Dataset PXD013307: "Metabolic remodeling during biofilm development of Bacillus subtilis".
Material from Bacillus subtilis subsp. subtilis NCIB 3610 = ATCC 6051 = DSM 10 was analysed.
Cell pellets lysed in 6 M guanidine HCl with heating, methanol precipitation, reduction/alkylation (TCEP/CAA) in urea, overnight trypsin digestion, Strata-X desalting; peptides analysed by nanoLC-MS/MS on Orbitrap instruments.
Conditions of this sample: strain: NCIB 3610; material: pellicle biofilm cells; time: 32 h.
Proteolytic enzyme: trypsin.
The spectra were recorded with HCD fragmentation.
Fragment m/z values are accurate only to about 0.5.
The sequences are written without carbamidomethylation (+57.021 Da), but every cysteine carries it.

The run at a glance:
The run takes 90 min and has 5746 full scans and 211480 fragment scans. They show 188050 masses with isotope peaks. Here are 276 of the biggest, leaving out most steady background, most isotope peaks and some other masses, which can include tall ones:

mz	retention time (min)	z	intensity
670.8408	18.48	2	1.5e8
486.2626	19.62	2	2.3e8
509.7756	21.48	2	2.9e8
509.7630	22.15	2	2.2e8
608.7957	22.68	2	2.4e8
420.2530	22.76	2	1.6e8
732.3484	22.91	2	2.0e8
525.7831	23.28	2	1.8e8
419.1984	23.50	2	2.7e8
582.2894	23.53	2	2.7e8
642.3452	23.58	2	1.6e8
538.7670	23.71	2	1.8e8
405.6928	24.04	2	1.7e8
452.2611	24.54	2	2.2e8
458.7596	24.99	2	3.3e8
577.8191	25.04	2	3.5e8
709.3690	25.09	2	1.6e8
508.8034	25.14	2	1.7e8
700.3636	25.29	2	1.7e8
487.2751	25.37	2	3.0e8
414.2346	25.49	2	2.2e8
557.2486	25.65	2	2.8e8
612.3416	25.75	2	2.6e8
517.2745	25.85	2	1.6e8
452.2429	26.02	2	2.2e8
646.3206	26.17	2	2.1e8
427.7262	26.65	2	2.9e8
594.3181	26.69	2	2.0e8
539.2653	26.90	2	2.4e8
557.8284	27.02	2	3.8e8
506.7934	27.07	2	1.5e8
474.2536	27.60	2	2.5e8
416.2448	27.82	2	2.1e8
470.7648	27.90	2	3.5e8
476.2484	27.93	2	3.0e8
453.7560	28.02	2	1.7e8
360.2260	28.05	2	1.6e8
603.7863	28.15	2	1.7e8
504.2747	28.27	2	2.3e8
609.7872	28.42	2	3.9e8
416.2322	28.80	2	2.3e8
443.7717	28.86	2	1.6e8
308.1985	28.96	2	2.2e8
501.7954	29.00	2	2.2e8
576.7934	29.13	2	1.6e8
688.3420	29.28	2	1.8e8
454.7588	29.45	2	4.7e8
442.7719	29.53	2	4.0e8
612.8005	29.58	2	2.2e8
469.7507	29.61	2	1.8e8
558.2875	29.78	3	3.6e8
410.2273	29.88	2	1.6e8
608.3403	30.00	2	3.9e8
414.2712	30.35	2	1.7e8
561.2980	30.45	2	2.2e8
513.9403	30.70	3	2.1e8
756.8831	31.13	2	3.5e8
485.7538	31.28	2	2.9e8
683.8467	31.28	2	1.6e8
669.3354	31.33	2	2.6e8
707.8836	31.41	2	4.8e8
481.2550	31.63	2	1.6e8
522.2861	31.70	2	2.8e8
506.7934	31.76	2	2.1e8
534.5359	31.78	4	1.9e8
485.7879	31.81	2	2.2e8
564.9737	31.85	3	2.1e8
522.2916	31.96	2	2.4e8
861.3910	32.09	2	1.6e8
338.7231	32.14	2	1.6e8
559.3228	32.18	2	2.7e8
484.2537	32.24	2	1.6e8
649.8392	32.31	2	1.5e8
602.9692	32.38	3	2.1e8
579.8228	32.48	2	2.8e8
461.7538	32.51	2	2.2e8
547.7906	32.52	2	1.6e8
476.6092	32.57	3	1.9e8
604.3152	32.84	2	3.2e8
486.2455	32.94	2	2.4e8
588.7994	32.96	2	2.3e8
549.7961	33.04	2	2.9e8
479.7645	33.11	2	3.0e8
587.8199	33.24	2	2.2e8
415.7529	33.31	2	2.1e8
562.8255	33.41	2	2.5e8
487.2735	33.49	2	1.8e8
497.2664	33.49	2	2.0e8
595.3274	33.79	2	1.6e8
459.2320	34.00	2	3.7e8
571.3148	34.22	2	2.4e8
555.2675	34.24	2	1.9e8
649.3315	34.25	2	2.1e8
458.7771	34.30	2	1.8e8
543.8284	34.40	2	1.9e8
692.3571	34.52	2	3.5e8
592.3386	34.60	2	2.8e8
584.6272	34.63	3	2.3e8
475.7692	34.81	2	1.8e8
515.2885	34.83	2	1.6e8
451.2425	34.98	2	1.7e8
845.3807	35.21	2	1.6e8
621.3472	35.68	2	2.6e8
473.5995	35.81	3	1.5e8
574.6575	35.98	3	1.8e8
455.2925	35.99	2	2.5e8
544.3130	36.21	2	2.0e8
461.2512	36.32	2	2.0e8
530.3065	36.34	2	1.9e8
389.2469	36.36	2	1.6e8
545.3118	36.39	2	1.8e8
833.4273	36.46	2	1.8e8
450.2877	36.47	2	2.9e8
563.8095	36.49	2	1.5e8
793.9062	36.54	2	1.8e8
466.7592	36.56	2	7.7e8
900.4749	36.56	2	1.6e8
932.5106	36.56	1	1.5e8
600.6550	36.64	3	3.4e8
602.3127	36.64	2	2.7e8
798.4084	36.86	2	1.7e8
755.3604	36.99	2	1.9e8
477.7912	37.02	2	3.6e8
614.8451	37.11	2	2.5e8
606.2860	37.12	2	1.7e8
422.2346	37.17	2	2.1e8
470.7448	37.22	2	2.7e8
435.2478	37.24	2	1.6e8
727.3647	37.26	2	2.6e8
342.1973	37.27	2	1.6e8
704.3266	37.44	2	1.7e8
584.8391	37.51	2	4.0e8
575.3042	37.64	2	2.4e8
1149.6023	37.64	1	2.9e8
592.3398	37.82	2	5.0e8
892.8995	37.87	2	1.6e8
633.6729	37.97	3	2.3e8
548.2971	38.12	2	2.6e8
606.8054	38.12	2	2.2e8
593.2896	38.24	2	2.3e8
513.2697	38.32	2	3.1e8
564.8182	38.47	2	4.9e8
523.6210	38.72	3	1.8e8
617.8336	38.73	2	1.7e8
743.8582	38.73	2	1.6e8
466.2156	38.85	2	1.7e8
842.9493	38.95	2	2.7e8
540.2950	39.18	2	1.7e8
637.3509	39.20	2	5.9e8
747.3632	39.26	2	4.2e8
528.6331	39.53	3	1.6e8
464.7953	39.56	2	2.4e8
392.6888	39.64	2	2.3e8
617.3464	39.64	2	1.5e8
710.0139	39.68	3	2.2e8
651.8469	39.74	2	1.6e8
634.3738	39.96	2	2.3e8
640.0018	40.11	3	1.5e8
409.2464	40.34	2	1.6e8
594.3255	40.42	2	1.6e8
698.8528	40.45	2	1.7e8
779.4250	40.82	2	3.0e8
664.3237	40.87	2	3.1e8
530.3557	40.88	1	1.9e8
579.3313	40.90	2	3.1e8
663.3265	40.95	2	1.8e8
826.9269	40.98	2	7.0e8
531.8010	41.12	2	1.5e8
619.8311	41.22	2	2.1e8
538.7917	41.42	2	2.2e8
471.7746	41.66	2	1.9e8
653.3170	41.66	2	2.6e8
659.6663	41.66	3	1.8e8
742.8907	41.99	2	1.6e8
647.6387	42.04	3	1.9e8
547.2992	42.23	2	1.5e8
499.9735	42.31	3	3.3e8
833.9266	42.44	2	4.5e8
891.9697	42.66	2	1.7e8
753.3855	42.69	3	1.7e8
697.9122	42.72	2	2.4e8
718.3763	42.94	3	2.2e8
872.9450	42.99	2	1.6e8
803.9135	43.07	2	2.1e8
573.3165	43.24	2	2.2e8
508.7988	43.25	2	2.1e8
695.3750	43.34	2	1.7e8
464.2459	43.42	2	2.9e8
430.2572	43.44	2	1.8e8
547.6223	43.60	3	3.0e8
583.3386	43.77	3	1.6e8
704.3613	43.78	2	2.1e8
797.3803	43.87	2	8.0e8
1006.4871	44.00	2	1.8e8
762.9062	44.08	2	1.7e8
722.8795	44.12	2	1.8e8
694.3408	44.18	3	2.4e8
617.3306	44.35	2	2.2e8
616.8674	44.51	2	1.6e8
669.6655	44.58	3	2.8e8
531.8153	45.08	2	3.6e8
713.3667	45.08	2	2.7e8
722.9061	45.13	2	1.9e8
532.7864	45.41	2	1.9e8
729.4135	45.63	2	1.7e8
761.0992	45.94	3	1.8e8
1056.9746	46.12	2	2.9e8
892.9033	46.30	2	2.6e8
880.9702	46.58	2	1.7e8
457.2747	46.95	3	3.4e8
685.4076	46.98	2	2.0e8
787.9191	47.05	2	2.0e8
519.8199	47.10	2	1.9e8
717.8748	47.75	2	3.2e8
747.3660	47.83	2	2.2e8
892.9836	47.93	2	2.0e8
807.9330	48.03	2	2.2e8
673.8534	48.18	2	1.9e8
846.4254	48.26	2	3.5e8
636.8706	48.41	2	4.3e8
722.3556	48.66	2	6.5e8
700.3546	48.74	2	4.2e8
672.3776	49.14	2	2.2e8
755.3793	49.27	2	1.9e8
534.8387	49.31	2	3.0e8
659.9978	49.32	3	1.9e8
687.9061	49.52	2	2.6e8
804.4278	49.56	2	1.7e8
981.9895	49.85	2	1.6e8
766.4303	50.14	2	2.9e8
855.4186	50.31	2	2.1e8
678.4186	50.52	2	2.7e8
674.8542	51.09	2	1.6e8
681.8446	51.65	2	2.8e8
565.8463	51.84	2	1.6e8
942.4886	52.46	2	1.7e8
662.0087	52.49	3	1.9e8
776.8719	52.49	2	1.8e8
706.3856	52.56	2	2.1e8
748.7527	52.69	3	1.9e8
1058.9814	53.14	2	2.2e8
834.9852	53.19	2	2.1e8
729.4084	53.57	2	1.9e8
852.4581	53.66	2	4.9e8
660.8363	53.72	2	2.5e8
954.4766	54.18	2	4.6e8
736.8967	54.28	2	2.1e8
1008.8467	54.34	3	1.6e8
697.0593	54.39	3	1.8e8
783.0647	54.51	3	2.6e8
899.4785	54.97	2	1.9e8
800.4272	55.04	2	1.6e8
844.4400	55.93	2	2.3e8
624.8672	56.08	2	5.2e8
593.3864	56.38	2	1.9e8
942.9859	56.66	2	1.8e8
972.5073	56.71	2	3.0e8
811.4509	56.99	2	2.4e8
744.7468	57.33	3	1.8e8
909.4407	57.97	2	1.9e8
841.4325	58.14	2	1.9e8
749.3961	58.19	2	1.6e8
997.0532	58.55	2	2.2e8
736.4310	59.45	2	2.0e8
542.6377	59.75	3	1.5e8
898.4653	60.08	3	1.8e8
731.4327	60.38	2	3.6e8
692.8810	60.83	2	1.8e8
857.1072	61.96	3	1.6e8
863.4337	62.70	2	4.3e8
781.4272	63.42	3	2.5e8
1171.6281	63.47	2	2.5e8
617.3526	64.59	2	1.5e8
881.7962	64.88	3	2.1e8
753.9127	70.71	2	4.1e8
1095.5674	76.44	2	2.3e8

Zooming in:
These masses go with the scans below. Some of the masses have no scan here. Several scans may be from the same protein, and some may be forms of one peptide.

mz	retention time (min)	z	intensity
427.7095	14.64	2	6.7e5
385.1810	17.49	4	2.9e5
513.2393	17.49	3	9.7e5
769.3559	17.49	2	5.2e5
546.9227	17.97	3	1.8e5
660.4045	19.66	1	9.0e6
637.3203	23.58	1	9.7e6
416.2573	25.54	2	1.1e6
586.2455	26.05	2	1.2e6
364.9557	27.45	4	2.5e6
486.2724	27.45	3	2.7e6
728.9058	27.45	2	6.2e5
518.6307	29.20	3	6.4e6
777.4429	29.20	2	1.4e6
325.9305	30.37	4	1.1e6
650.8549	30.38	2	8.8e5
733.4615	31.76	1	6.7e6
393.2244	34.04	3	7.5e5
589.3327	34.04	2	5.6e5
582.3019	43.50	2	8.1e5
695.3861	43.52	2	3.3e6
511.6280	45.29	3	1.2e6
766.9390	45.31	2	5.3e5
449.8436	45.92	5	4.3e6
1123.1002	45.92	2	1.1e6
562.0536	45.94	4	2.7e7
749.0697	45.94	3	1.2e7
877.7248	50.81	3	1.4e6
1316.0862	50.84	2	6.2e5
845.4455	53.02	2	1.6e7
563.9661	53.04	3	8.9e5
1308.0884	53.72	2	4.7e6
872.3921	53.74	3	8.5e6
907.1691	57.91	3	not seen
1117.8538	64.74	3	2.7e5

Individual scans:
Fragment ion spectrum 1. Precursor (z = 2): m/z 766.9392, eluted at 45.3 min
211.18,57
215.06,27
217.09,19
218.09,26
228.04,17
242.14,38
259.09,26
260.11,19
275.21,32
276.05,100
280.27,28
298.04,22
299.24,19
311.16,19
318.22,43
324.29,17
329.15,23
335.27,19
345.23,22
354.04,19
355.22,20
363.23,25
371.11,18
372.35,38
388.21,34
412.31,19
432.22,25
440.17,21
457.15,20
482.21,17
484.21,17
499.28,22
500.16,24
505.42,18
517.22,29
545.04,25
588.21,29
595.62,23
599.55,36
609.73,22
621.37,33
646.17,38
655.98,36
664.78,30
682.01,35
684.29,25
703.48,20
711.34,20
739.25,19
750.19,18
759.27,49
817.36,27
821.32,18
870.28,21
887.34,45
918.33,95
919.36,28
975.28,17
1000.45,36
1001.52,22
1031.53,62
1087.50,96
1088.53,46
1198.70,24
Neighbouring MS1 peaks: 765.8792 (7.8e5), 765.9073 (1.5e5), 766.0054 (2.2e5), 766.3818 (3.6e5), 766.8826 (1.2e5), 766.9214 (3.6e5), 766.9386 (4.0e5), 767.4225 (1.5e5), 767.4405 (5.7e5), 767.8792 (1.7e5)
Candidates:
#1 GIFQSLQIEELKK	confident
From: Putative enoyl-CoA hydratase/isomerase YhaR (yhaR, O07533)
Annotation: 275.21 -> y2+, 388.21 -> y3+, 517.22 -> y4+, 759.27 -> y6+, 887.34 -> y7+, 1000.45 -> y8+, 1087.50 -> y9+, 682.01 -> y11++, 318.22 -> b3+, 500.16 -> y4-NH3+, 371.11 -> y3-NH3+ or y6-H2O++, 646.17 -> b6+ or y5+, 870.28 -> b8-NH3+ or y7-NH3+, 1001.52 -> y8+ M+1, 1088.53 -> y9+ M+1

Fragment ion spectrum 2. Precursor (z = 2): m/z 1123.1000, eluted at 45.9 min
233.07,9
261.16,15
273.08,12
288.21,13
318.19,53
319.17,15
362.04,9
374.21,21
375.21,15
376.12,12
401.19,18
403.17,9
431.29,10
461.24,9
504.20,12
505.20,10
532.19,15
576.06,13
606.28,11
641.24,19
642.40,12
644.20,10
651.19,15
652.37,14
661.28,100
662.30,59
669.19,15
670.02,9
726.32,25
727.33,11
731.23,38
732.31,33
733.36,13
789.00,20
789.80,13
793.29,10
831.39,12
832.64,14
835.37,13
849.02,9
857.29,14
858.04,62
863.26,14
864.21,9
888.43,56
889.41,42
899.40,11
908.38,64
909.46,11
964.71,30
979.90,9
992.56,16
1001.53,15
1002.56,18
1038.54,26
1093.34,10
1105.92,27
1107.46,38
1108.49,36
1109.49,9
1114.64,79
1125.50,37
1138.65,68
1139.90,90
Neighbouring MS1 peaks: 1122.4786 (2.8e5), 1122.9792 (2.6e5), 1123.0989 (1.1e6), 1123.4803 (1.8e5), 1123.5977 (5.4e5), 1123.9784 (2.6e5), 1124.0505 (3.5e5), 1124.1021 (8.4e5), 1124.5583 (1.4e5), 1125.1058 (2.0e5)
Candidates:
#1 GLFITHGHEDHIGGIPYLLR	confident
From: Ribonuclease J1 (rnjA, Q45493)
Annotation: 288.21 -> y2+, 401.19 -> y3+, 661.28 -> y5+, 831.39 -> y7+, 888.43 -> y8+, 1001.53 -> y9+, 1138.65 -> y10+, 789.00 -> y14++, 908.38 -> y16++, 318.19 -> b3+, 431.29 -> b4+, 532.19 -> b5+, 669.19 -> b6+, 726.32 -> b7+, 863.26 -> b8+, 992.56 -> b9+, 1107.46 -> b10+, 403.17 -> a4+, 504.20 -> a5+, 641.24 -> a6+, 835.37 -> a8+, 727.33 -> b7+ M+1, 864.21 -> b8+ M+1

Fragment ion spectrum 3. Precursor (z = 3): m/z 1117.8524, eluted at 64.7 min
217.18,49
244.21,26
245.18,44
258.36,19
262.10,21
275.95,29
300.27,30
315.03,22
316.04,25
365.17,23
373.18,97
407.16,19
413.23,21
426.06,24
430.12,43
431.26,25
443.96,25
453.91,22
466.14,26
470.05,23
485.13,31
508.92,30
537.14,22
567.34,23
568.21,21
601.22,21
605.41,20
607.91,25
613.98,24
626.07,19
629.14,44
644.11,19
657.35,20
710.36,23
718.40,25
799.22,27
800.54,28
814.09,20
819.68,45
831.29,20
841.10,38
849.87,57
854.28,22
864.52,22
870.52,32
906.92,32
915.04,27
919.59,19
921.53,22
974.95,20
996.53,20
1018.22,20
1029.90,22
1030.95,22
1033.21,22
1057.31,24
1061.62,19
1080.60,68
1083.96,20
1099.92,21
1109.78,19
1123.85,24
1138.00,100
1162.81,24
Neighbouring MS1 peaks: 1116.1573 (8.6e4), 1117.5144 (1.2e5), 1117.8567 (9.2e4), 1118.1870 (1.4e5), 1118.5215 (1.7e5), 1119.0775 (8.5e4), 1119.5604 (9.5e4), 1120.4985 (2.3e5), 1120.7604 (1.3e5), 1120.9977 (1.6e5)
Candidates:
#1 FQENGENEVYQDAEPFQGMGPLAGIYTAFK picked at isotope +1	fairly confident
From: Probable molybdenum cofactor guanylyltransferase (mobA, O31701)
Annotation: 365.17 -> y3+, 466.14 -> y4+, 629.14 -> y5+, 799.22 -> y7+, 870.52 -> y8+, 1080.60 -> y10+, 849.87 -> y16++, 275.95 -> b2+

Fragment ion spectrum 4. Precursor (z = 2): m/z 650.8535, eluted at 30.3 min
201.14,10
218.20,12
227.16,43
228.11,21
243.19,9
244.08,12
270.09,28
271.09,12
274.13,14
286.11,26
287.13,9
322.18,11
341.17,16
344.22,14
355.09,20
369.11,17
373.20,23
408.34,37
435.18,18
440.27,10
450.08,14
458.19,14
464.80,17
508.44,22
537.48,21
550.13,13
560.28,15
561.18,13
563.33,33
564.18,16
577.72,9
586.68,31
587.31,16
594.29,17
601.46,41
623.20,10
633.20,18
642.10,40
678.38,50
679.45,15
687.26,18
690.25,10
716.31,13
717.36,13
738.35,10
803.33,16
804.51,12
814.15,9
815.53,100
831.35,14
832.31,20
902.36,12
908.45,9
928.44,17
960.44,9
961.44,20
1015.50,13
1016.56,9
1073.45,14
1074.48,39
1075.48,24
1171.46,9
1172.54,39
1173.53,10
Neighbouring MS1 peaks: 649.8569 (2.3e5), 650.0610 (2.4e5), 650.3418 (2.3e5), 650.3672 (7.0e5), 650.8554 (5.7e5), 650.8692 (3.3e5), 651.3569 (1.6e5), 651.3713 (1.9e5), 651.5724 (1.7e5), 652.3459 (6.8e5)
Candidates:
#1 VGESIHDIFRK	confident
From: Ribonuclease J1 (rnjA, Q45493)
Annotation: 563.33 -> y4+, 678.38 -> y5+, 815.53 -> y6+, 408.34 -> y6++, 928.44 -> y7+, 464.80 -> y7++, 1015.50 -> y8+, 508.44 -> y8++, 601.46 -> y10++, 286.11 -> b3+, 373.20 -> b4+, 623.20 -> b6+, 738.35 -> b7+, 355.09 -> b4-H2O+, 642.10 -> precursor-H2O++, 564.18 -> y4+ M+1, 679.45 -> y5+ M+1, 1016.56 -> y8+ M+1

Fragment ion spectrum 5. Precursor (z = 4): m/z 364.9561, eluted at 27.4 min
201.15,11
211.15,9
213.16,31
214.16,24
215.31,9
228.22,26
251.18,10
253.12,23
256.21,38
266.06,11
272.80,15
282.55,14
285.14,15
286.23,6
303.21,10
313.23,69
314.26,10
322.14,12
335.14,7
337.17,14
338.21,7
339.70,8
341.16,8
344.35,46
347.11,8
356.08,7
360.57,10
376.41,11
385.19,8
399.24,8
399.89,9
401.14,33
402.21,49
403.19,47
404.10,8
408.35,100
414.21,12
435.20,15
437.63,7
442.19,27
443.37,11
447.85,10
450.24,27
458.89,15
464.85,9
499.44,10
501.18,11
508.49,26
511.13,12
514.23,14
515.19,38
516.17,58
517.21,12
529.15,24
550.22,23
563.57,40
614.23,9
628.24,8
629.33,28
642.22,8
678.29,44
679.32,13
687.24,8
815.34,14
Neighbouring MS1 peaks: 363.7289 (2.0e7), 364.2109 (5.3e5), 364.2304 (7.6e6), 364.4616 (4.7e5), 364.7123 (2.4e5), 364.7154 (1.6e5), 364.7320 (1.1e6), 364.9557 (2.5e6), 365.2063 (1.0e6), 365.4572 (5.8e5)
Compared with scan 4, this peptide measures about 156.10 Da heavier. Shared peaks include scan 4's y4+, y5+, y6+, y6++, y7++ and y8++. Shifted by that mass: scan 4's b3+ to 442.19 (b4+ here), b4+ to 529.15 (b5+ here).
Candidates:
#1 RVGESIHDIFRK	confident
From: Ribonuclease J1 (rnjA, Q45493)
Annotation: 303.21 -> y2+, 450.24 -> y3+, 563.57 -> y4+, 678.29 -> y5+, 815.34 -> y6+, 408.35 -> y6++, 464.85 -> y7++, 508.49 -> y8++, 401.14 -> y10+++, 256.21 -> b2+, 313.23 -> b3+, 442.19 -> b4+, 529.15 -> b5+, 447.85 -> b8++, 437.63 -> b11+++, 511.13 -> b5-H2O+, 228.22 -> a2+, 285.14 -> a3+ or y2-H2O+, 360.57 -> precursor-H2O++++, 679.32 -> y5+ M+1

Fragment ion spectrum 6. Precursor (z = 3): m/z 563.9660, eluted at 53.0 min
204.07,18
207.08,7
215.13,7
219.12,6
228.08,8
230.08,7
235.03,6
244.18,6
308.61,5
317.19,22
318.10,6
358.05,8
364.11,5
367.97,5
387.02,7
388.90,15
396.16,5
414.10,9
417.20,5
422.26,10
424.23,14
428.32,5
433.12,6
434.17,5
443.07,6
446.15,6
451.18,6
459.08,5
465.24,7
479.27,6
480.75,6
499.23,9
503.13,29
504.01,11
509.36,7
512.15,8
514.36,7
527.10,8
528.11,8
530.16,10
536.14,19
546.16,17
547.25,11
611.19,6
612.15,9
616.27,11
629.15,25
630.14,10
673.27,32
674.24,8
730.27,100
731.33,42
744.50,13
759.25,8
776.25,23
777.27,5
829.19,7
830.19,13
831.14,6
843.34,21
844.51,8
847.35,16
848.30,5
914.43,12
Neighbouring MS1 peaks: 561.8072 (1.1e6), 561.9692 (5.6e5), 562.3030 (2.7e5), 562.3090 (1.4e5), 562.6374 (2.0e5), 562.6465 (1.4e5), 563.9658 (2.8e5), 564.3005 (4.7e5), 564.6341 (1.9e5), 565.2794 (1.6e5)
Candidates:
#1 NDQTAVFALGGLGEIGK	confident
From: Ribonuclease J1 (rnjA, Q45493)
Annotation: 204.07 -> y2+, 317.19 -> y3+, 446.15 -> y4+, 503.13 -> y5+, 616.27 -> y6+, 308.61 -> y6++, 673.27 -> y7+, 730.27 -> y8+, 843.34 -> y9+, 422.26 -> y9++, 914.43 -> y10+, 230.08 -> b2+, 358.05 -> b3+, 459.08 -> b4+, 530.16 -> b5+, 629.15 -> b6+, 776.25 -> b7+, 847.35 -> b8+, 424.23 -> b8++, 480.75 -> b9++, 512.15 -> b5-H2O+, 611.19 -> b6-H2O+, 612.15 -> b6-NH3+, 759.25 -> b7-NH3+, 504.01 -> y5+ M+1, 630.14 -> b6+ M+1, 674.24 -> y7+ M+1, 731.33 -> y8+ M+1, 777.27 -> b7+ M+1, 844.51 -> y9+ M+1, 848.30 -> b8+ M+1

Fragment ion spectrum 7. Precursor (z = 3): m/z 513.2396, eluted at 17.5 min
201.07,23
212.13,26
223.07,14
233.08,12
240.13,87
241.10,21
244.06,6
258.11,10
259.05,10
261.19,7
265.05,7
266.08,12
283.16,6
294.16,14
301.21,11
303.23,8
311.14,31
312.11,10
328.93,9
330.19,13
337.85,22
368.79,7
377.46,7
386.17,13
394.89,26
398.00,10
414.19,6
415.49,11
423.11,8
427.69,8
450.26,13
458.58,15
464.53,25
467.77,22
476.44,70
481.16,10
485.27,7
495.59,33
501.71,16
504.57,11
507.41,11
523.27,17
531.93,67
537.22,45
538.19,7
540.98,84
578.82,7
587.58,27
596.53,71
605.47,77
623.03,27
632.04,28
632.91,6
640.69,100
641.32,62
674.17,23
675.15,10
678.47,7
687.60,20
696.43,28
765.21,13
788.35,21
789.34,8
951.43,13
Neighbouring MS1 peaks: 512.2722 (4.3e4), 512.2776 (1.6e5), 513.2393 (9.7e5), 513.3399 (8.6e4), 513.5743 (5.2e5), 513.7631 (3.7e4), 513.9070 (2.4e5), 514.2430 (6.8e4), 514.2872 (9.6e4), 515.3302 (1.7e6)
Candidates:
#1 EQAEEYNHSFKR	confident
From: Endoribonuclease YbeY (ybeY, P46347)
Annotation: 303.23 -> y2+, 450.26 -> y3+, 537.22 -> y4+, 674.17 -> y5+, 337.85 -> y5++, 788.35 -> y6+, 394.89 -> y6++, 951.43 -> y7+, 476.44 -> y7++, 540.98 -> y8++, 605.47 -> y9++, 640.69 -> y10++, 427.69 -> y10+++, 258.11 -> b2+, 311.14 -> b3-H2O+, 507.41 -> precursor-H2O+++, 538.19 -> y4+ M+1, 675.15 -> y5+ M+1, 789.34 -> y6+ M+1

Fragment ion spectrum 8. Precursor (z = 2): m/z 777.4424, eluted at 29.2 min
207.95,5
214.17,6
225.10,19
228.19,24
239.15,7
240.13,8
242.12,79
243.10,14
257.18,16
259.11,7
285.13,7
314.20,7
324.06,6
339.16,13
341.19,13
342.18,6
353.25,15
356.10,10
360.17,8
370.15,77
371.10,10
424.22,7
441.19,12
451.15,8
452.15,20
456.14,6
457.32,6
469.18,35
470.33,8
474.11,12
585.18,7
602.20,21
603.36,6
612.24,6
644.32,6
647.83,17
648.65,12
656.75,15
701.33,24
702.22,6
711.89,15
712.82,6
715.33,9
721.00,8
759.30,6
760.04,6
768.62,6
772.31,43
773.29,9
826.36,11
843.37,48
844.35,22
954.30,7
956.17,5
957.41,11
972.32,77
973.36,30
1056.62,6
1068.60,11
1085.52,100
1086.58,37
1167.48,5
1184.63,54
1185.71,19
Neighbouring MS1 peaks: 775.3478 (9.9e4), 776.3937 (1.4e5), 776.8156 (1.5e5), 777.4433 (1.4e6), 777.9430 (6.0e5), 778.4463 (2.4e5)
Candidates:
#1 LQQVIEAAVQNGRK	confident
From: Ribonuclease J1 (rnjA, Q45493)
Annotation: 360.17 -> y3+, 474.11 -> y4+, 602.20 -> y5+, 701.33 -> y6+, 772.31 -> y7+, 843.37 -> y8+, 972.32 -> y9+, 1085.52 -> y10+, 1184.63 -> y11+, 656.75 -> y12++, 721.00 -> y13++, 242.12 -> b2+, 370.15 -> b3+, 469.18 -> b4+, 285.13 -> y2-H2O+, 456.14 -> y4-H2O+, 585.18 -> y5-NH3+, 826.36 -> y8-NH3+, 1167.48 -> y11-NH3+, 647.83 -> y12-H2O++, 711.89 -> y13-H2O++, 225.10 -> b2-NH3+, 353.25 -> b3-NH3+, 451.15 -> b4-H2O+, 452.15 -> b4-NH3+, 214.17 -> a2+, 441.19 -> a4+, 371.10 -> b3+ M+1, 470.33 -> b4+ M+1, 603.36 -> y5+ M+1, 702.22 -> y6+ M+1, 773.29 -> y7+ M+1, 844.35 -> y8+ M+1, 973.36 -> y9+ M+1, 1086.58 -> y10+ M+1, 1185.71 -> y11+ M+1

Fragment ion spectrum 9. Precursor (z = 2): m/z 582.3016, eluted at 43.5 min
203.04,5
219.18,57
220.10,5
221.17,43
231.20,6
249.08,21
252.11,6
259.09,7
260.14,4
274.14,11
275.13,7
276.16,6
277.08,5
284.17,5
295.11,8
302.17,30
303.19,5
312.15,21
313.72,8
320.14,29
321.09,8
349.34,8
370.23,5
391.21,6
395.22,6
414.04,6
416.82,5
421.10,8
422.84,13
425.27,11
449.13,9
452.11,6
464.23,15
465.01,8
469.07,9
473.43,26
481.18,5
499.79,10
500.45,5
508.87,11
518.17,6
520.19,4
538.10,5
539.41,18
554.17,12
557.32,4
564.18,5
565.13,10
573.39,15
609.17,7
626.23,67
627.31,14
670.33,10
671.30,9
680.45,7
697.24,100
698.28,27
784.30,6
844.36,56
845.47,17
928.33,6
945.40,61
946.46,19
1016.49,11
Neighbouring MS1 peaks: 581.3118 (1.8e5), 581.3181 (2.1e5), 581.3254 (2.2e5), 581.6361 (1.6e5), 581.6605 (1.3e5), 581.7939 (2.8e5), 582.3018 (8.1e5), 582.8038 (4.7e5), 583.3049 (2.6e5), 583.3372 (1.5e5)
Candidates:
#1 FATFASNIHR	confident
From: Ribonuclease J1 (rnjA, Q45493)
Annotation: 312.15 -> y2+, 425.27 -> y3+, 539.41 -> y4+, 626.23 -> y5+, 313.72 -> y5++, 697.24 -> y6+, 349.34 -> y6++, 844.36 -> y7+, 422.84 -> y7++, 945.40 -> y8+, 473.43 -> y8++, 1016.49 -> y9+, 508.87 -> y9++, 219.18 -> b2+, 320.14 -> b3+, 538.10 -> b5+, 295.11 -> y2-NH3+, 680.45 -> y6-NH3+, 302.17 -> b3-H2O+, 449.13 -> b4-H2O+, 520.19 -> b5-H2O+, 573.39 -> precursor-H2O++, 627.31 -> y5+ M+1, 698.28 -> y6+ M+1, 845.47 -> y7+ M+1, 946.46 -> y8+ M+1

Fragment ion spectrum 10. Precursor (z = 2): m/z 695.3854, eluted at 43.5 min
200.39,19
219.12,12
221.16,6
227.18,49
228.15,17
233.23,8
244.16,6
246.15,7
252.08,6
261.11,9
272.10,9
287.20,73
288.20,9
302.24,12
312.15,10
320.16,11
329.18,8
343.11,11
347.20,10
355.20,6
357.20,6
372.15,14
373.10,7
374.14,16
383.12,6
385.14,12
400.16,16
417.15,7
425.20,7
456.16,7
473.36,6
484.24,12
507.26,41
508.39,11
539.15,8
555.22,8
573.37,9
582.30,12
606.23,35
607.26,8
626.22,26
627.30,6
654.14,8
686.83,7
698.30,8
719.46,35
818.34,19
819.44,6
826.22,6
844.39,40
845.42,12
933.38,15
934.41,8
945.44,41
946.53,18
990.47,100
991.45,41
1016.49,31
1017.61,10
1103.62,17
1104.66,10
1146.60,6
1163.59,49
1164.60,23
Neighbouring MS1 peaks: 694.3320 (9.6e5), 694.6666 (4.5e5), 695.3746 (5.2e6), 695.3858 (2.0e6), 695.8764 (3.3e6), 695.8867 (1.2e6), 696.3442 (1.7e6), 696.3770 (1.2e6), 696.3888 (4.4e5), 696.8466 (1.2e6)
Relative to scan 9, the neutral mass is about 226.17 Da heavier. The two peak together, so the shorter may have broken off the longer in the ion source. The peaks in common include that scan's y2+, y3+, y4+, y5+, y7+, y8+, y8++ and y9+.
Candidates:
#1 IIFATFASNIHR	confident
From: Ribonuclease J1 (rnjA, Q45493)
Annotation: 312.15 -> y2+, 425.20 -> y3+, 539.15 -> y4+, 626.22 -> y5+, 844.39 -> y7+, 945.44 -> y8+, 473.36 -> y8++, 1016.49 -> y9+, 1163.59 -> y10+, 582.30 -> y10++, 227.18 -> b2+, 374.14 -> b3+, 1146.60 -> y10-NH3+, 573.37 -> y10-H2O++, 357.20 -> b3-NH3+, 417.15 -> a4+, 627.30 -> y5+ M+1, 845.42 -> y7+ M+1, 946.53 -> y8+ M+1, 1017.61 -> y9+ M+1, 1164.60 -> y10+ M+1

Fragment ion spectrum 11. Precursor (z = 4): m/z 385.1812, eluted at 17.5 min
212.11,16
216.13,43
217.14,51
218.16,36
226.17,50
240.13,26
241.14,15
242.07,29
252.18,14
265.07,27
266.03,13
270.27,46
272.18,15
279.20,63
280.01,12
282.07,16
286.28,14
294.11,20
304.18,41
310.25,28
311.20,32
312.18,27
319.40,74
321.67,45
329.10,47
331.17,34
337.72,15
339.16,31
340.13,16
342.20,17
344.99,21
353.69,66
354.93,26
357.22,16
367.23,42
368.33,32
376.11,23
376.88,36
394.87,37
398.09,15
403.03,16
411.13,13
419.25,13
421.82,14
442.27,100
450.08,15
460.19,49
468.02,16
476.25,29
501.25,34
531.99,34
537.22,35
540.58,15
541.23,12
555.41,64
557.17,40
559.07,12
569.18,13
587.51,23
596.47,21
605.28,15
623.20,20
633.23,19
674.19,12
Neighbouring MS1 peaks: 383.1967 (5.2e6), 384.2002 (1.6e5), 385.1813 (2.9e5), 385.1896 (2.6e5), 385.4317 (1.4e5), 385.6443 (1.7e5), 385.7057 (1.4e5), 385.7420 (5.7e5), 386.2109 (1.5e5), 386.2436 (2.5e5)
The same neutral mass as scan 7, at another charge and at about the same time. Shared peaks include that scan's y4+, y6++, y7++ and y9++.
Candidates:
#1 EQAEEYNHSFKR	confident
From: Endoribonuclease YbeY (ybeY, P46347)
Annotation: 537.22 -> y4+, 394.87 -> y6++, 476.25 -> y7++, 605.28 -> y9++, 329.10 -> b3+, 501.25 -> b8++, 240.13 -> b2-H2O+, 569.18 -> b5-H2O+

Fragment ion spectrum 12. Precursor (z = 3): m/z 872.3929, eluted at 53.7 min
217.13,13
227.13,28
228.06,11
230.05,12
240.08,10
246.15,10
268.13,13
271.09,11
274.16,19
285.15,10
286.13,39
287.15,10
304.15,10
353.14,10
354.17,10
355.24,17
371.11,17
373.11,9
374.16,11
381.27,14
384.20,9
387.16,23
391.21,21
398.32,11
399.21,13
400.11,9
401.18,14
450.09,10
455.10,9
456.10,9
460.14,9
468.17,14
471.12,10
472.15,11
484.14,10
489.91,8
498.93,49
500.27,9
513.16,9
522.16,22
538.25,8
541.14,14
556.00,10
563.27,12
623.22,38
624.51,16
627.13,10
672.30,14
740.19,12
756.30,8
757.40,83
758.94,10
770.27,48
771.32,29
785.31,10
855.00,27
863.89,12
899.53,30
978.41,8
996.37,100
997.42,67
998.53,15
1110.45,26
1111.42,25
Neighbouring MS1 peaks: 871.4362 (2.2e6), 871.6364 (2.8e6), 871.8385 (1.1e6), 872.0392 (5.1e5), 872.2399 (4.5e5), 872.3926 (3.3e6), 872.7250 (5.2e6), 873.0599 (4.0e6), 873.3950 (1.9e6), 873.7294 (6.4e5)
Candidates:
#1 EGVLCLLSDSTNSENPEFTMSER	confident
From: Ribonuclease J1 (rnjA, Q45493)
Annotation: 304.15 -> y2+, 391.21 -> y3+, 522.16 -> y4+, 623.22 -> y5+, 770.27 -> y6+, 996.37 -> y8+, 498.93 -> y8++, 1110.45 -> y9+, 286.13 -> b3+, 399.21 -> b4+, 672.30 -> b6+, 785.31 -> b7+, 373.11 -> y3-H2O+, 374.16 -> y3-NH3+, 978.41 -> y8-H2O+, 268.13 -> b3-H2O+, 757.40 -> a7+, 997.42 -> y8+ M+1

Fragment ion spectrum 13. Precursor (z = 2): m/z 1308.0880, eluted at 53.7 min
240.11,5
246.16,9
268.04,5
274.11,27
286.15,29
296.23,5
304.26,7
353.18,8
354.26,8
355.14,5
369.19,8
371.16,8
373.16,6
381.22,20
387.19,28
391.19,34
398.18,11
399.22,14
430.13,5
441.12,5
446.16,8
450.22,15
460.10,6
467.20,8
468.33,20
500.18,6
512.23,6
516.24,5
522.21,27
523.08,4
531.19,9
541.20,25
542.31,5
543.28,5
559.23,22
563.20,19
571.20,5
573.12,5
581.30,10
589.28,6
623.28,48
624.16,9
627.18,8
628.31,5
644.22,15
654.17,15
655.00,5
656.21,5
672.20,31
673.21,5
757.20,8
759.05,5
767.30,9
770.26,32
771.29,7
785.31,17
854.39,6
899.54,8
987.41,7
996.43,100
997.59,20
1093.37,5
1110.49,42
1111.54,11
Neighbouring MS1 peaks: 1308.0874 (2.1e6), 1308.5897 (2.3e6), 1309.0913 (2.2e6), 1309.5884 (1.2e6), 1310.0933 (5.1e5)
Same neutral mass as scan 12, in a different charge state and at about the same time. Recurring here: that scan's b7+, y2+, y3+, y4+, y5+, y6+, y8+ and y9+.
Candidates:
#1 EGVLCLLSDSTNSENPEFTMSER	confident
From: Ribonuclease J1 (rnjA, Q45493)
Annotation: 304.26 -> y2+, 391.19 -> y3+, 522.21 -> y4+, 623.28 -> y5+, 770.26 -> y6+, 996.43 -> y8+, 1110.49 -> y9+, 286.15 -> b3+, 399.22 -> b4+, 559.23 -> b5+, 672.20 -> b6+, 785.31 -> b7+, 987.41 -> b9+, 373.16 -> y3-H2O+, 1093.37 -> y9-NH3+, 268.04 -> b3-H2O+, 381.22 -> b4-H2O+, 541.20 -> b5-H2O+, 854.39 -> b8-H2O+, 371.16 -> a4+, 531.19 -> a5+, 523.08 -> y4+ M+1, 542.31 -> b5-H2O+ M+1, 624.16 -> y5+ M+1, 673.21 -> b6+ M+1, 997.59 -> y8+ M+1, 1111.54 -> y9+ M+1

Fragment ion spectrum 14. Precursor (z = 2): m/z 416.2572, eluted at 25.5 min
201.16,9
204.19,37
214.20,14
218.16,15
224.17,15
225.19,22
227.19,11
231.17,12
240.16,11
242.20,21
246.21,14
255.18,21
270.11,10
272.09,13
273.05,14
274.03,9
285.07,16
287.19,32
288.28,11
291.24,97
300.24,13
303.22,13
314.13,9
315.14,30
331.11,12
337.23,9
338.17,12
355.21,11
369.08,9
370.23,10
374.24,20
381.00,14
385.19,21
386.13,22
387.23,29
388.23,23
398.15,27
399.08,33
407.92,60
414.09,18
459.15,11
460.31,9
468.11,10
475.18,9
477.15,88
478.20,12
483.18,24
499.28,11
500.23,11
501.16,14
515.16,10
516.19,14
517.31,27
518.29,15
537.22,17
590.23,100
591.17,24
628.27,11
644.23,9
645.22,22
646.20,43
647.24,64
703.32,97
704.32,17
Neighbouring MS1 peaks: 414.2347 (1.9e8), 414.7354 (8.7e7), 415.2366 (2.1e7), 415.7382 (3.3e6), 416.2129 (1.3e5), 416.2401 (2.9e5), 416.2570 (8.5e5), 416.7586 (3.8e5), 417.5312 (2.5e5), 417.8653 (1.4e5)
Candidates:
#1 KLIWSGK	fairly confident
From: Putative enoyl-CoA hydratase/isomerase YhaR (yhaR, O07533)
Annotation: 204.19 -> y2+, 291.24 -> y3+, 477.15 -> y4+, 590.23 -> y5+, 703.32 -> y6+, 242.20 -> b2+, 355.21 -> b3+, 628.27 -> b5+, 224.17 -> b2-H2O+, 225.19 -> b2-NH3+, 337.23 -> b3-H2O+, 338.17 -> b3-NH3+, 214.20 -> a2+, 478.20 -> y4+ M+1, 591.17 -> y5+ M+1, 704.32 -> y6+ M+1

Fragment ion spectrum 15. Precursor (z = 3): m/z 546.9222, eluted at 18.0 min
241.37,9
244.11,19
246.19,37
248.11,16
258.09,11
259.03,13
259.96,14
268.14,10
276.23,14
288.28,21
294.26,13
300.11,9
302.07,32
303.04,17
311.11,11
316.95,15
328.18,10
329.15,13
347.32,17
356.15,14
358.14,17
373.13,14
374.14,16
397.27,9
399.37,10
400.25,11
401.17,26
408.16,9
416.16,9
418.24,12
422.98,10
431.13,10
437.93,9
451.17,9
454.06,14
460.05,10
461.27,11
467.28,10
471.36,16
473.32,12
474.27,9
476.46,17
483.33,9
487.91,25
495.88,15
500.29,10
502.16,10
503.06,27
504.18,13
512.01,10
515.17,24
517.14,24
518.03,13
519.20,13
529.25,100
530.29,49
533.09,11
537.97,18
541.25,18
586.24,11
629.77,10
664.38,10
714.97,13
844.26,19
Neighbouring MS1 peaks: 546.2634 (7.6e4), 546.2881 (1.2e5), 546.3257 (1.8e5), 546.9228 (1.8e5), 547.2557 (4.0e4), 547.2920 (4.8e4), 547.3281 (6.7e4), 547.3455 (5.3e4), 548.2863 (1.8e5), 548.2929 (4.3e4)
Candidates:
#1 TREQAEEYNHSFK	confident
From: Endoribonuclease YbeY (ybeY, P46347)
Annotation: 294.26 -> y2+, 515.17 -> b4+, 586.24 -> b5+, 358.14 -> b6++, 844.26 -> b7+, 422.98 -> b7++, 629.77 -> b10++, 258.09 -> b2+ or b4++

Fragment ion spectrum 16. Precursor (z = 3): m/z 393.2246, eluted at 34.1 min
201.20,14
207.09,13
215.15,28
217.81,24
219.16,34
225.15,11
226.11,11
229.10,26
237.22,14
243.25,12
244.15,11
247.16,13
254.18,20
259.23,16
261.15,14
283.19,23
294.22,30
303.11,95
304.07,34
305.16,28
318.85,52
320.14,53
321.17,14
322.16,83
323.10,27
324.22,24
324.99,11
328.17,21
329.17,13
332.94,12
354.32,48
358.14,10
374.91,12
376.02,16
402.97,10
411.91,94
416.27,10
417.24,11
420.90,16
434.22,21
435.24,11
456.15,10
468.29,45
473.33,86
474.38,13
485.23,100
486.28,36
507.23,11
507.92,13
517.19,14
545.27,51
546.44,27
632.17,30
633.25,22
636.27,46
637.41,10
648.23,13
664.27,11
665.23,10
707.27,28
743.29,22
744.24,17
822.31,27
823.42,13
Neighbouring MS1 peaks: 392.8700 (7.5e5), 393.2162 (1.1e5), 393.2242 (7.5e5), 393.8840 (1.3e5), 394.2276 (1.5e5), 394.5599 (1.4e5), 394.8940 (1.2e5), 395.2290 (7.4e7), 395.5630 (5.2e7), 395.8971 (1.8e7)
Candidates:
#1 ELLDAYGLKR	confident
From: Endoribonuclease YbeY (ybeY, P46347)
Annotation: 303.11 -> y2+, 416.27 -> y3+, 473.33 -> y4+, 237.22 -> y4++, 636.27 -> y5+, 318.85 -> y5++, 707.27 -> y6+, 354.32 -> y6++, 822.31 -> y7+, 411.91 -> y7++, 468.29 -> y8++, 456.15 -> y4-NH3+, 328.17 -> a3+, 474.38 -> y4+ M+1, 637.41 -> y5+ M+1, 823.42 -> y7+ M+1

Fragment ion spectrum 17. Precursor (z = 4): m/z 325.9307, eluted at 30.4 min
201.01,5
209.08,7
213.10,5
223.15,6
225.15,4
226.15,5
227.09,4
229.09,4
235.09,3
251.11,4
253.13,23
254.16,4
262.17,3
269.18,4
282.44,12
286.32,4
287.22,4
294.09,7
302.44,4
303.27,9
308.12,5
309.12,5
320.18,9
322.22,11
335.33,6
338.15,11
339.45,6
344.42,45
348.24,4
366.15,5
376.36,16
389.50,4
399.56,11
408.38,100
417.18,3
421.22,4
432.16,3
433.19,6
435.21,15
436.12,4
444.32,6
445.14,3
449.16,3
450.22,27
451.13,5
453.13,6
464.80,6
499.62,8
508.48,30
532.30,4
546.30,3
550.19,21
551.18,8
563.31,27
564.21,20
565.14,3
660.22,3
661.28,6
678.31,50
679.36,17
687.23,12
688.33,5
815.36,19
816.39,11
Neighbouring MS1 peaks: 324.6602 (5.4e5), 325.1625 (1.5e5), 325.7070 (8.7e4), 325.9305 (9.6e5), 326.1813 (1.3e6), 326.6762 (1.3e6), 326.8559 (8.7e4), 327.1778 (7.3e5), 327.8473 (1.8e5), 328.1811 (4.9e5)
The same neutral mass as scan 4, in a different charge state and at about the same time. Shared peaks include scan 4's y4+, y5+, y6+, y6++, y7++ and y8++.
Candidates:
#1 VGESIHDIFRK	confident
From: Ribonuclease J1 (rnjA, Q45493)
Annotation: 450.22 -> y3+, 563.31 -> y4+, 678.31 -> y5+, 815.36 -> y6+, 408.38 -> y6++, 464.80 -> y7++, 508.48 -> y8++, 433.19 -> y3-NH3+, 546.30 -> y4-NH3+, 303.27 -> y2+ or b6-H2O++, 451.13 -> y3+ M+1, 679.36 -> y5+ M+1, 816.39 -> y6+ M+1

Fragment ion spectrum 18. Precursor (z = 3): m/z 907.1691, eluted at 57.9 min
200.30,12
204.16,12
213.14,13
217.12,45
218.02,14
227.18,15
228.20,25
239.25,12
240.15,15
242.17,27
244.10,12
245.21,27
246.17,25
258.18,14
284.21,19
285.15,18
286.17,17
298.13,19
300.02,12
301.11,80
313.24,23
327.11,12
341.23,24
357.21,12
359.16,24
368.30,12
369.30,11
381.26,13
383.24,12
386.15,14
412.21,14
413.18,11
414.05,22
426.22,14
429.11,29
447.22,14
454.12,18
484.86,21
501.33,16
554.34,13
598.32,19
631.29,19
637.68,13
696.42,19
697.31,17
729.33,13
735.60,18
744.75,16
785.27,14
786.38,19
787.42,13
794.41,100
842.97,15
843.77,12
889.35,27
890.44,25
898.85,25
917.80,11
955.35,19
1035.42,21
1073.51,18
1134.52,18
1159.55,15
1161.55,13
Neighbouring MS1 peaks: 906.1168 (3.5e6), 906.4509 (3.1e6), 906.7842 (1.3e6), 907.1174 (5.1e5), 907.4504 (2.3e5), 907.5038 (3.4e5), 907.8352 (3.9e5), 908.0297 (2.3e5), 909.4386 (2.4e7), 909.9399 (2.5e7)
Candidates:
#1 LMIAGADAVVPISDGQVQPLIAIYHK	fairly confident
From: Probable molybdenum cofactor guanylyltransferase (mobA, O31701)
Annotation: 284.21 -> y2+, 447.22 -> y3+, 631.29 -> y5+, 785.27 -> y14++, 245.21 -> b2+, 227.18 -> b2-H2O+, 217.12 -> a2+

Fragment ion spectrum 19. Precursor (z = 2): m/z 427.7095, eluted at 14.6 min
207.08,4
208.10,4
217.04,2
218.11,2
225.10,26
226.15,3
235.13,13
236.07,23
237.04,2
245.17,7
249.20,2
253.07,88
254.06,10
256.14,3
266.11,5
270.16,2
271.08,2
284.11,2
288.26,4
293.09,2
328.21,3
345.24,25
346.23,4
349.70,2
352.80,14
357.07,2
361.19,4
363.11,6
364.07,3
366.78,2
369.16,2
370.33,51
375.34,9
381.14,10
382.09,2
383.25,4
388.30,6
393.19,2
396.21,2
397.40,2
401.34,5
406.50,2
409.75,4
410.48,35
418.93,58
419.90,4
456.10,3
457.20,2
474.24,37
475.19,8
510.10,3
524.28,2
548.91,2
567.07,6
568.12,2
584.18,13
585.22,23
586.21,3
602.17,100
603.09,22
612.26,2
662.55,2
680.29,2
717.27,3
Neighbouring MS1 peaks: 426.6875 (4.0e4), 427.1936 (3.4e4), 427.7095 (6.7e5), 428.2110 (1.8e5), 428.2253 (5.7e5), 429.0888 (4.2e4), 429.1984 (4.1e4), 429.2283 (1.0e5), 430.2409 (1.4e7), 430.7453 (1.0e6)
Candidates:
#1 DHQEGIR	confident
From: Putative enoyl-CoA hydratase/isomerase YhaR (yhaR, O07533)
Annotation: 288.26 -> y2+, 345.24 -> y3+, 474.24 -> y4+, 602.17 -> y5+, 370.33 -> y6++, 253.07 -> b2+, 381.14 -> b3+, 510.10 -> b4+, 680.29 -> b6+, 328.21 -> y3-NH3+, 585.22 -> y5-NH3+, 235.13 -> b2-H2O+, 236.07 -> b2-NH3+, 363.11 -> b3-H2O+, 225.10 -> a2+, 418.93 -> precursor-H2O++, 382.09 -> b3+ M+1, 475.19 -> y4+ M+1, 586.21 -> y5-NH3+ M+1, 603.09 -> y5+ M+1

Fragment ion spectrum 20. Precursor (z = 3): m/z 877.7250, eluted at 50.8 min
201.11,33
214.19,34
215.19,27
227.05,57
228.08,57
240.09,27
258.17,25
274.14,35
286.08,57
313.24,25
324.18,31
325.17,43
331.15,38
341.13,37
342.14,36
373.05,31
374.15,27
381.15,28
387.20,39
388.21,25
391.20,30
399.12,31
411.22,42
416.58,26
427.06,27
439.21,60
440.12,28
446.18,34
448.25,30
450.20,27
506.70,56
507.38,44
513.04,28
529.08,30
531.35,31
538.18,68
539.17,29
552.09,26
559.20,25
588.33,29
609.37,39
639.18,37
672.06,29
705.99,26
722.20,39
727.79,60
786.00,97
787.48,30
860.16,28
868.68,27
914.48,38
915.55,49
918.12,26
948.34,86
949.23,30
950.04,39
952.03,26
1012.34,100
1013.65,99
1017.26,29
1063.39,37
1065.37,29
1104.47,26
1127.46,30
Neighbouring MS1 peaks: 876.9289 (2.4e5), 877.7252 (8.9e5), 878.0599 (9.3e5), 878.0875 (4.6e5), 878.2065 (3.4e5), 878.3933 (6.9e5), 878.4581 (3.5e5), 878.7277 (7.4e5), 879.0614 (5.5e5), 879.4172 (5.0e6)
Against scan 13, the neutral mass is about 15.99 Da heavier. Recurring here: that scan's b3+, b4+, b5+ and y3+. Shifted by that mass: that scan's y4+ to 538.18, y5+ to 639.18, y8+ to 1012.34.
Candidates:
#1 EGVLCLLSDSTNSENPEFTM[Oxidation]SER	fairly confident
From: Ribonuclease J1 (rnjA, Q45493)
Annotation: 391.20 -> y3+, 538.18 -> y4+, 639.18 -> y5+, 1012.34 -> y8+, 506.70 -> y8++, 672.06 -> y11++, 286.08 -> b3+, 399.12 -> b4+, 559.20 -> b5+, 588.33 -> b11++, 381.15 -> b4-H2O+, 914.48 -> b17-H2O++, 258.17 -> a3+, 539.17 -> y4+ M+1

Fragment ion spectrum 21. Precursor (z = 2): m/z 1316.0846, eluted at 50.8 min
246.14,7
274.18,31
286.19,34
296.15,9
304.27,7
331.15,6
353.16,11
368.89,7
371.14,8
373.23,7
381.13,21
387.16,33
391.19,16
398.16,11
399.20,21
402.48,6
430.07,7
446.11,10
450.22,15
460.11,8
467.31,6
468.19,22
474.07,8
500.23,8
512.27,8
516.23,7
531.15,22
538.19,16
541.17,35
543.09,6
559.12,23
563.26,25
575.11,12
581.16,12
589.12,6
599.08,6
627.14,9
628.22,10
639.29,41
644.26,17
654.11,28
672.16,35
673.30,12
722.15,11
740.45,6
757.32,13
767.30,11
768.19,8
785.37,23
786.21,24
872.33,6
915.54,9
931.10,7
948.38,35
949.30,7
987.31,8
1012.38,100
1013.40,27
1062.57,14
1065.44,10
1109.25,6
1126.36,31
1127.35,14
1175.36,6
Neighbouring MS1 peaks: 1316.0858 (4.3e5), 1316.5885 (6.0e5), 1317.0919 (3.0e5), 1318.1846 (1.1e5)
Same neutral mass as scan 20, at another charge and at about the same time. The peaks in common include that scan's b3+, b4+, b5+, y3+, y4+, y5+ and y8+.
Candidates:
#1 EGVLCLLSDSTNSENPEFTM[Oxidation]SER	confident
From: Ribonuclease J1 (rnjA, Q45493)
Annotation: 304.27 -> y2+, 391.19 -> y3+, 538.19 -> y4+, 639.29 -> y5+, 786.21 -> y6+, 1012.38 -> y8+, 1126.36 -> y9+, 286.19 -> b3+, 399.20 -> b4+, 559.12 -> b5+, 672.16 -> b6+, 785.37 -> b7+, 872.33 -> b8+, 987.31 -> b9+, 1175.36 -> b11+, 373.23 -> y3-H2O+, 381.13 -> b4-H2O+, 541.17 -> b5-H2O+, 654.11 -> b6-H2O+, 767.30 -> b7-H2O+, 371.14 -> a4+, 531.15 -> a5+, 644.26 -> a6+, 757.32 -> a7+, 673.30 -> b6+ M+1, 1013.40 -> y8+ M+1, 1127.35 -> y9+ M+1

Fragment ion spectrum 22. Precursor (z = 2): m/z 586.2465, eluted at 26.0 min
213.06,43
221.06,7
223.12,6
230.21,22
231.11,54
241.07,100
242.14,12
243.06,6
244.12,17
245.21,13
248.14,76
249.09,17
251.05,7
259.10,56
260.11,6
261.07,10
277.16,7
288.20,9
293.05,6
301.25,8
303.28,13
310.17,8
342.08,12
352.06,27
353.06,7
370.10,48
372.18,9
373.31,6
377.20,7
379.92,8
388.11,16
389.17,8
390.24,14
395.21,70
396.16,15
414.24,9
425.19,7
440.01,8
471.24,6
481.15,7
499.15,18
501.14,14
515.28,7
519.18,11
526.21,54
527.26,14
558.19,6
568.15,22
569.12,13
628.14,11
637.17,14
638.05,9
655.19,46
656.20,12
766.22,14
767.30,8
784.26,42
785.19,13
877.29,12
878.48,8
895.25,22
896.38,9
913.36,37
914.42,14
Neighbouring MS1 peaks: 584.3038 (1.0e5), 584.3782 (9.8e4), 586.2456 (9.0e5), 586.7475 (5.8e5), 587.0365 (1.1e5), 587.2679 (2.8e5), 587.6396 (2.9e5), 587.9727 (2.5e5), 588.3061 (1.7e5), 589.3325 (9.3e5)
Candidates:
#1 EEEEEMFTK	confident
From: Endoribonuclease YbeY (ybeY, P46347)
Annotation: 248.14 -> y2+, 395.21 -> y3+, 526.21 -> y4+, 655.19 -> y5+, 784.26 -> y6+, 913.36 -> y7+, 259.10 -> b2+, 388.11 -> b3+, 377.20 -> y3-H2O+, 241.07 -> b2-H2O+, 370.10 -> b3-H2O+, 499.15 -> b4-H2O+, 628.14 -> b5-H2O+, 231.11 -> a2+, 396.16 -> y3+ M+1, 527.26 -> y4+ M+1, 656.20 -> y5+ M+1, 785.19 -> y6+ M+1, 914.42 -> y7+ M+1

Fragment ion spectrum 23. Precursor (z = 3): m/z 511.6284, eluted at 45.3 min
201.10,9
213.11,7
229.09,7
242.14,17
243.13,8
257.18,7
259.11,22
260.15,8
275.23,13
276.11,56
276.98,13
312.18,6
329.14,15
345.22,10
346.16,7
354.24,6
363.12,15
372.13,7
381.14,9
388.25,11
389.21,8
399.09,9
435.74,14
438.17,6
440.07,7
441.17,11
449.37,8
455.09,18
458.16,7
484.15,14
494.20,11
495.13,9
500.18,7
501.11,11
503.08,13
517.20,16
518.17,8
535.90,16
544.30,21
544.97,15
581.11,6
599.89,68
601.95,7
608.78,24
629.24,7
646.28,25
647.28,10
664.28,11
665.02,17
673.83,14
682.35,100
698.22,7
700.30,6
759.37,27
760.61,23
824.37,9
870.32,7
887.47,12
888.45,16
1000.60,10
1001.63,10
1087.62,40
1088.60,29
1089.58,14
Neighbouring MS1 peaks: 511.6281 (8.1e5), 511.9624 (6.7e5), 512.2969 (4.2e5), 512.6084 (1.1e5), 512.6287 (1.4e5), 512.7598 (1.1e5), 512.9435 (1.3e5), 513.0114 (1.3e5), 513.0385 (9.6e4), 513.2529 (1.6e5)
Same neutral mass as scan 1, in a different charge state and at about the same time. Shared peaks include that scan's y2+, y3+, y4+, y6+, y8+, y9+ and y11++.
Candidates:
#1 GIFQSLQIEELKK	confident
From: Putative enoyl-CoA hydratase/isomerase YhaR (yhaR, O07533)
Annotation: 275.23 -> y2+, 388.25 -> y3+, 517.20 -> y4+, 259.11 -> y4++, 759.37 -> y6+, 1000.60 -> y8+, 1087.62 -> y9+, 544.30 -> y9++, 608.78 -> y10++, 682.35 -> y11++, 455.09 -> y11+++, 257.18 -> y2-H2O+, 646.28 -> y5+ or b6+, 887.47 -> y7+ or b8+, 1088.60 -> y9+ M+1

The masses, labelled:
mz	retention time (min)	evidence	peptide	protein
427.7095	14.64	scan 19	DHQEGIR	yhaR
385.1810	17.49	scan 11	EQAEEYNHSFKR	ybeY
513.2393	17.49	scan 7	EQAEEYNHSFKR	ybeY
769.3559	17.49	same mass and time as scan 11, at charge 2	EQAEEYNHSFKR	ybeY
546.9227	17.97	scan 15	TREQAEEYNHSFK	ybeY
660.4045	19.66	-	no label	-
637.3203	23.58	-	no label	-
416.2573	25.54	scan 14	KLIWSGK	yhaR
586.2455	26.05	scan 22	EEEEEMFTK	ybeY
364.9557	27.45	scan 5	RVGESIHDIFRK	rnjA
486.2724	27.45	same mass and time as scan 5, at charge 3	RVGESIHDIFRK	rnjA
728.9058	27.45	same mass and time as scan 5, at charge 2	RVGESIHDIFRK	rnjA
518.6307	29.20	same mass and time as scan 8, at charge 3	LQQVIEAAVQNGRK	rnjA
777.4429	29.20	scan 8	LQQVIEAAVQNGRK	rnjA
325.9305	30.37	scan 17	VGESIHDIFRK	rnjA
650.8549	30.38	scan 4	VGESIHDIFRK	rnjA
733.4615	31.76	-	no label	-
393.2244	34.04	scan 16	ELLDAYGLKR	ybeY
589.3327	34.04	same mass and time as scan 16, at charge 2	ELLDAYGLKR	ybeY
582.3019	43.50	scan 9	FATFASNIHR	rnjA
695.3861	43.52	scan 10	IIFATFASNIHR	rnjA
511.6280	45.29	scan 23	GIFQSLQIEELKK	yhaR
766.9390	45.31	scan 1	GIFQSLQIEELKK	yhaR
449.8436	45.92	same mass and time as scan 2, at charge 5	GLFITHGHEDHIGGIPYLLR	rnjA
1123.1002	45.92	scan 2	GLFITHGHEDHIGGIPYLLR	rnjA
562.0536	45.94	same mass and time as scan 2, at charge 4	GLFITHGHEDHIGGIPYLLR	rnjA
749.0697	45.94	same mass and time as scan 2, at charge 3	GLFITHGHEDHIGGIPYLLR	rnjA
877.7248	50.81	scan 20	EGVLCLLSDSTNSENPEFTM[Oxidation]SER	rnjA
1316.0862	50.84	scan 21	EGVLCLLSDSTNSENPEFTM[Oxidation]SER	rnjA
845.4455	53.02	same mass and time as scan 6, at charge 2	NDQTAVFALGGLGEIGK	rnjA
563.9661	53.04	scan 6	NDQTAVFALGGLGEIGK	rnjA
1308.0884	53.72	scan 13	EGVLCLLSDSTNSENPEFTMSER	rnjA
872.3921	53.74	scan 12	EGVLCLLSDSTNSENPEFTMSER	rnjA
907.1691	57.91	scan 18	LMIAGADAVVPISDGQVQPLIAIYHK	mobA
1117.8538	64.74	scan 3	FQENGENEVYQDAEPFQGMGPLAGIYTAFK picked at isotope +1	mobA

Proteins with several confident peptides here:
- Scans 1, 14, 19 and 23: 3 peptides of Putative enoyl-CoA hydratase/isomerase YhaR (yhaR, O07533). These scans cover residues 157-163, 208-220 and 237-243 of its 255 residues.
- Scans 2, 4, 5, 6, 8, 9, 10, 12, 13, 17, 20 and 21: 8 peptides of Ribonuclease J1 (rnjA, Q45493). These scans cover residues 6-22, 69-88, 187-221 and 226-251 of its 555 residues.
- Scans 3 and 18: 2 peptides of Probable molybdenum cofactor guanylyltransferase (mobA, O31701). These scans cover residues 54-83 and 111-136 of its 199 residues.
- Scans 7, 11, 15, 16 and 22: 4 peptides of Endoribonuclease YbeY (ybeY, P46347). These scans cover residues 101-114, 136-144 and 147-156 of its 157 residues.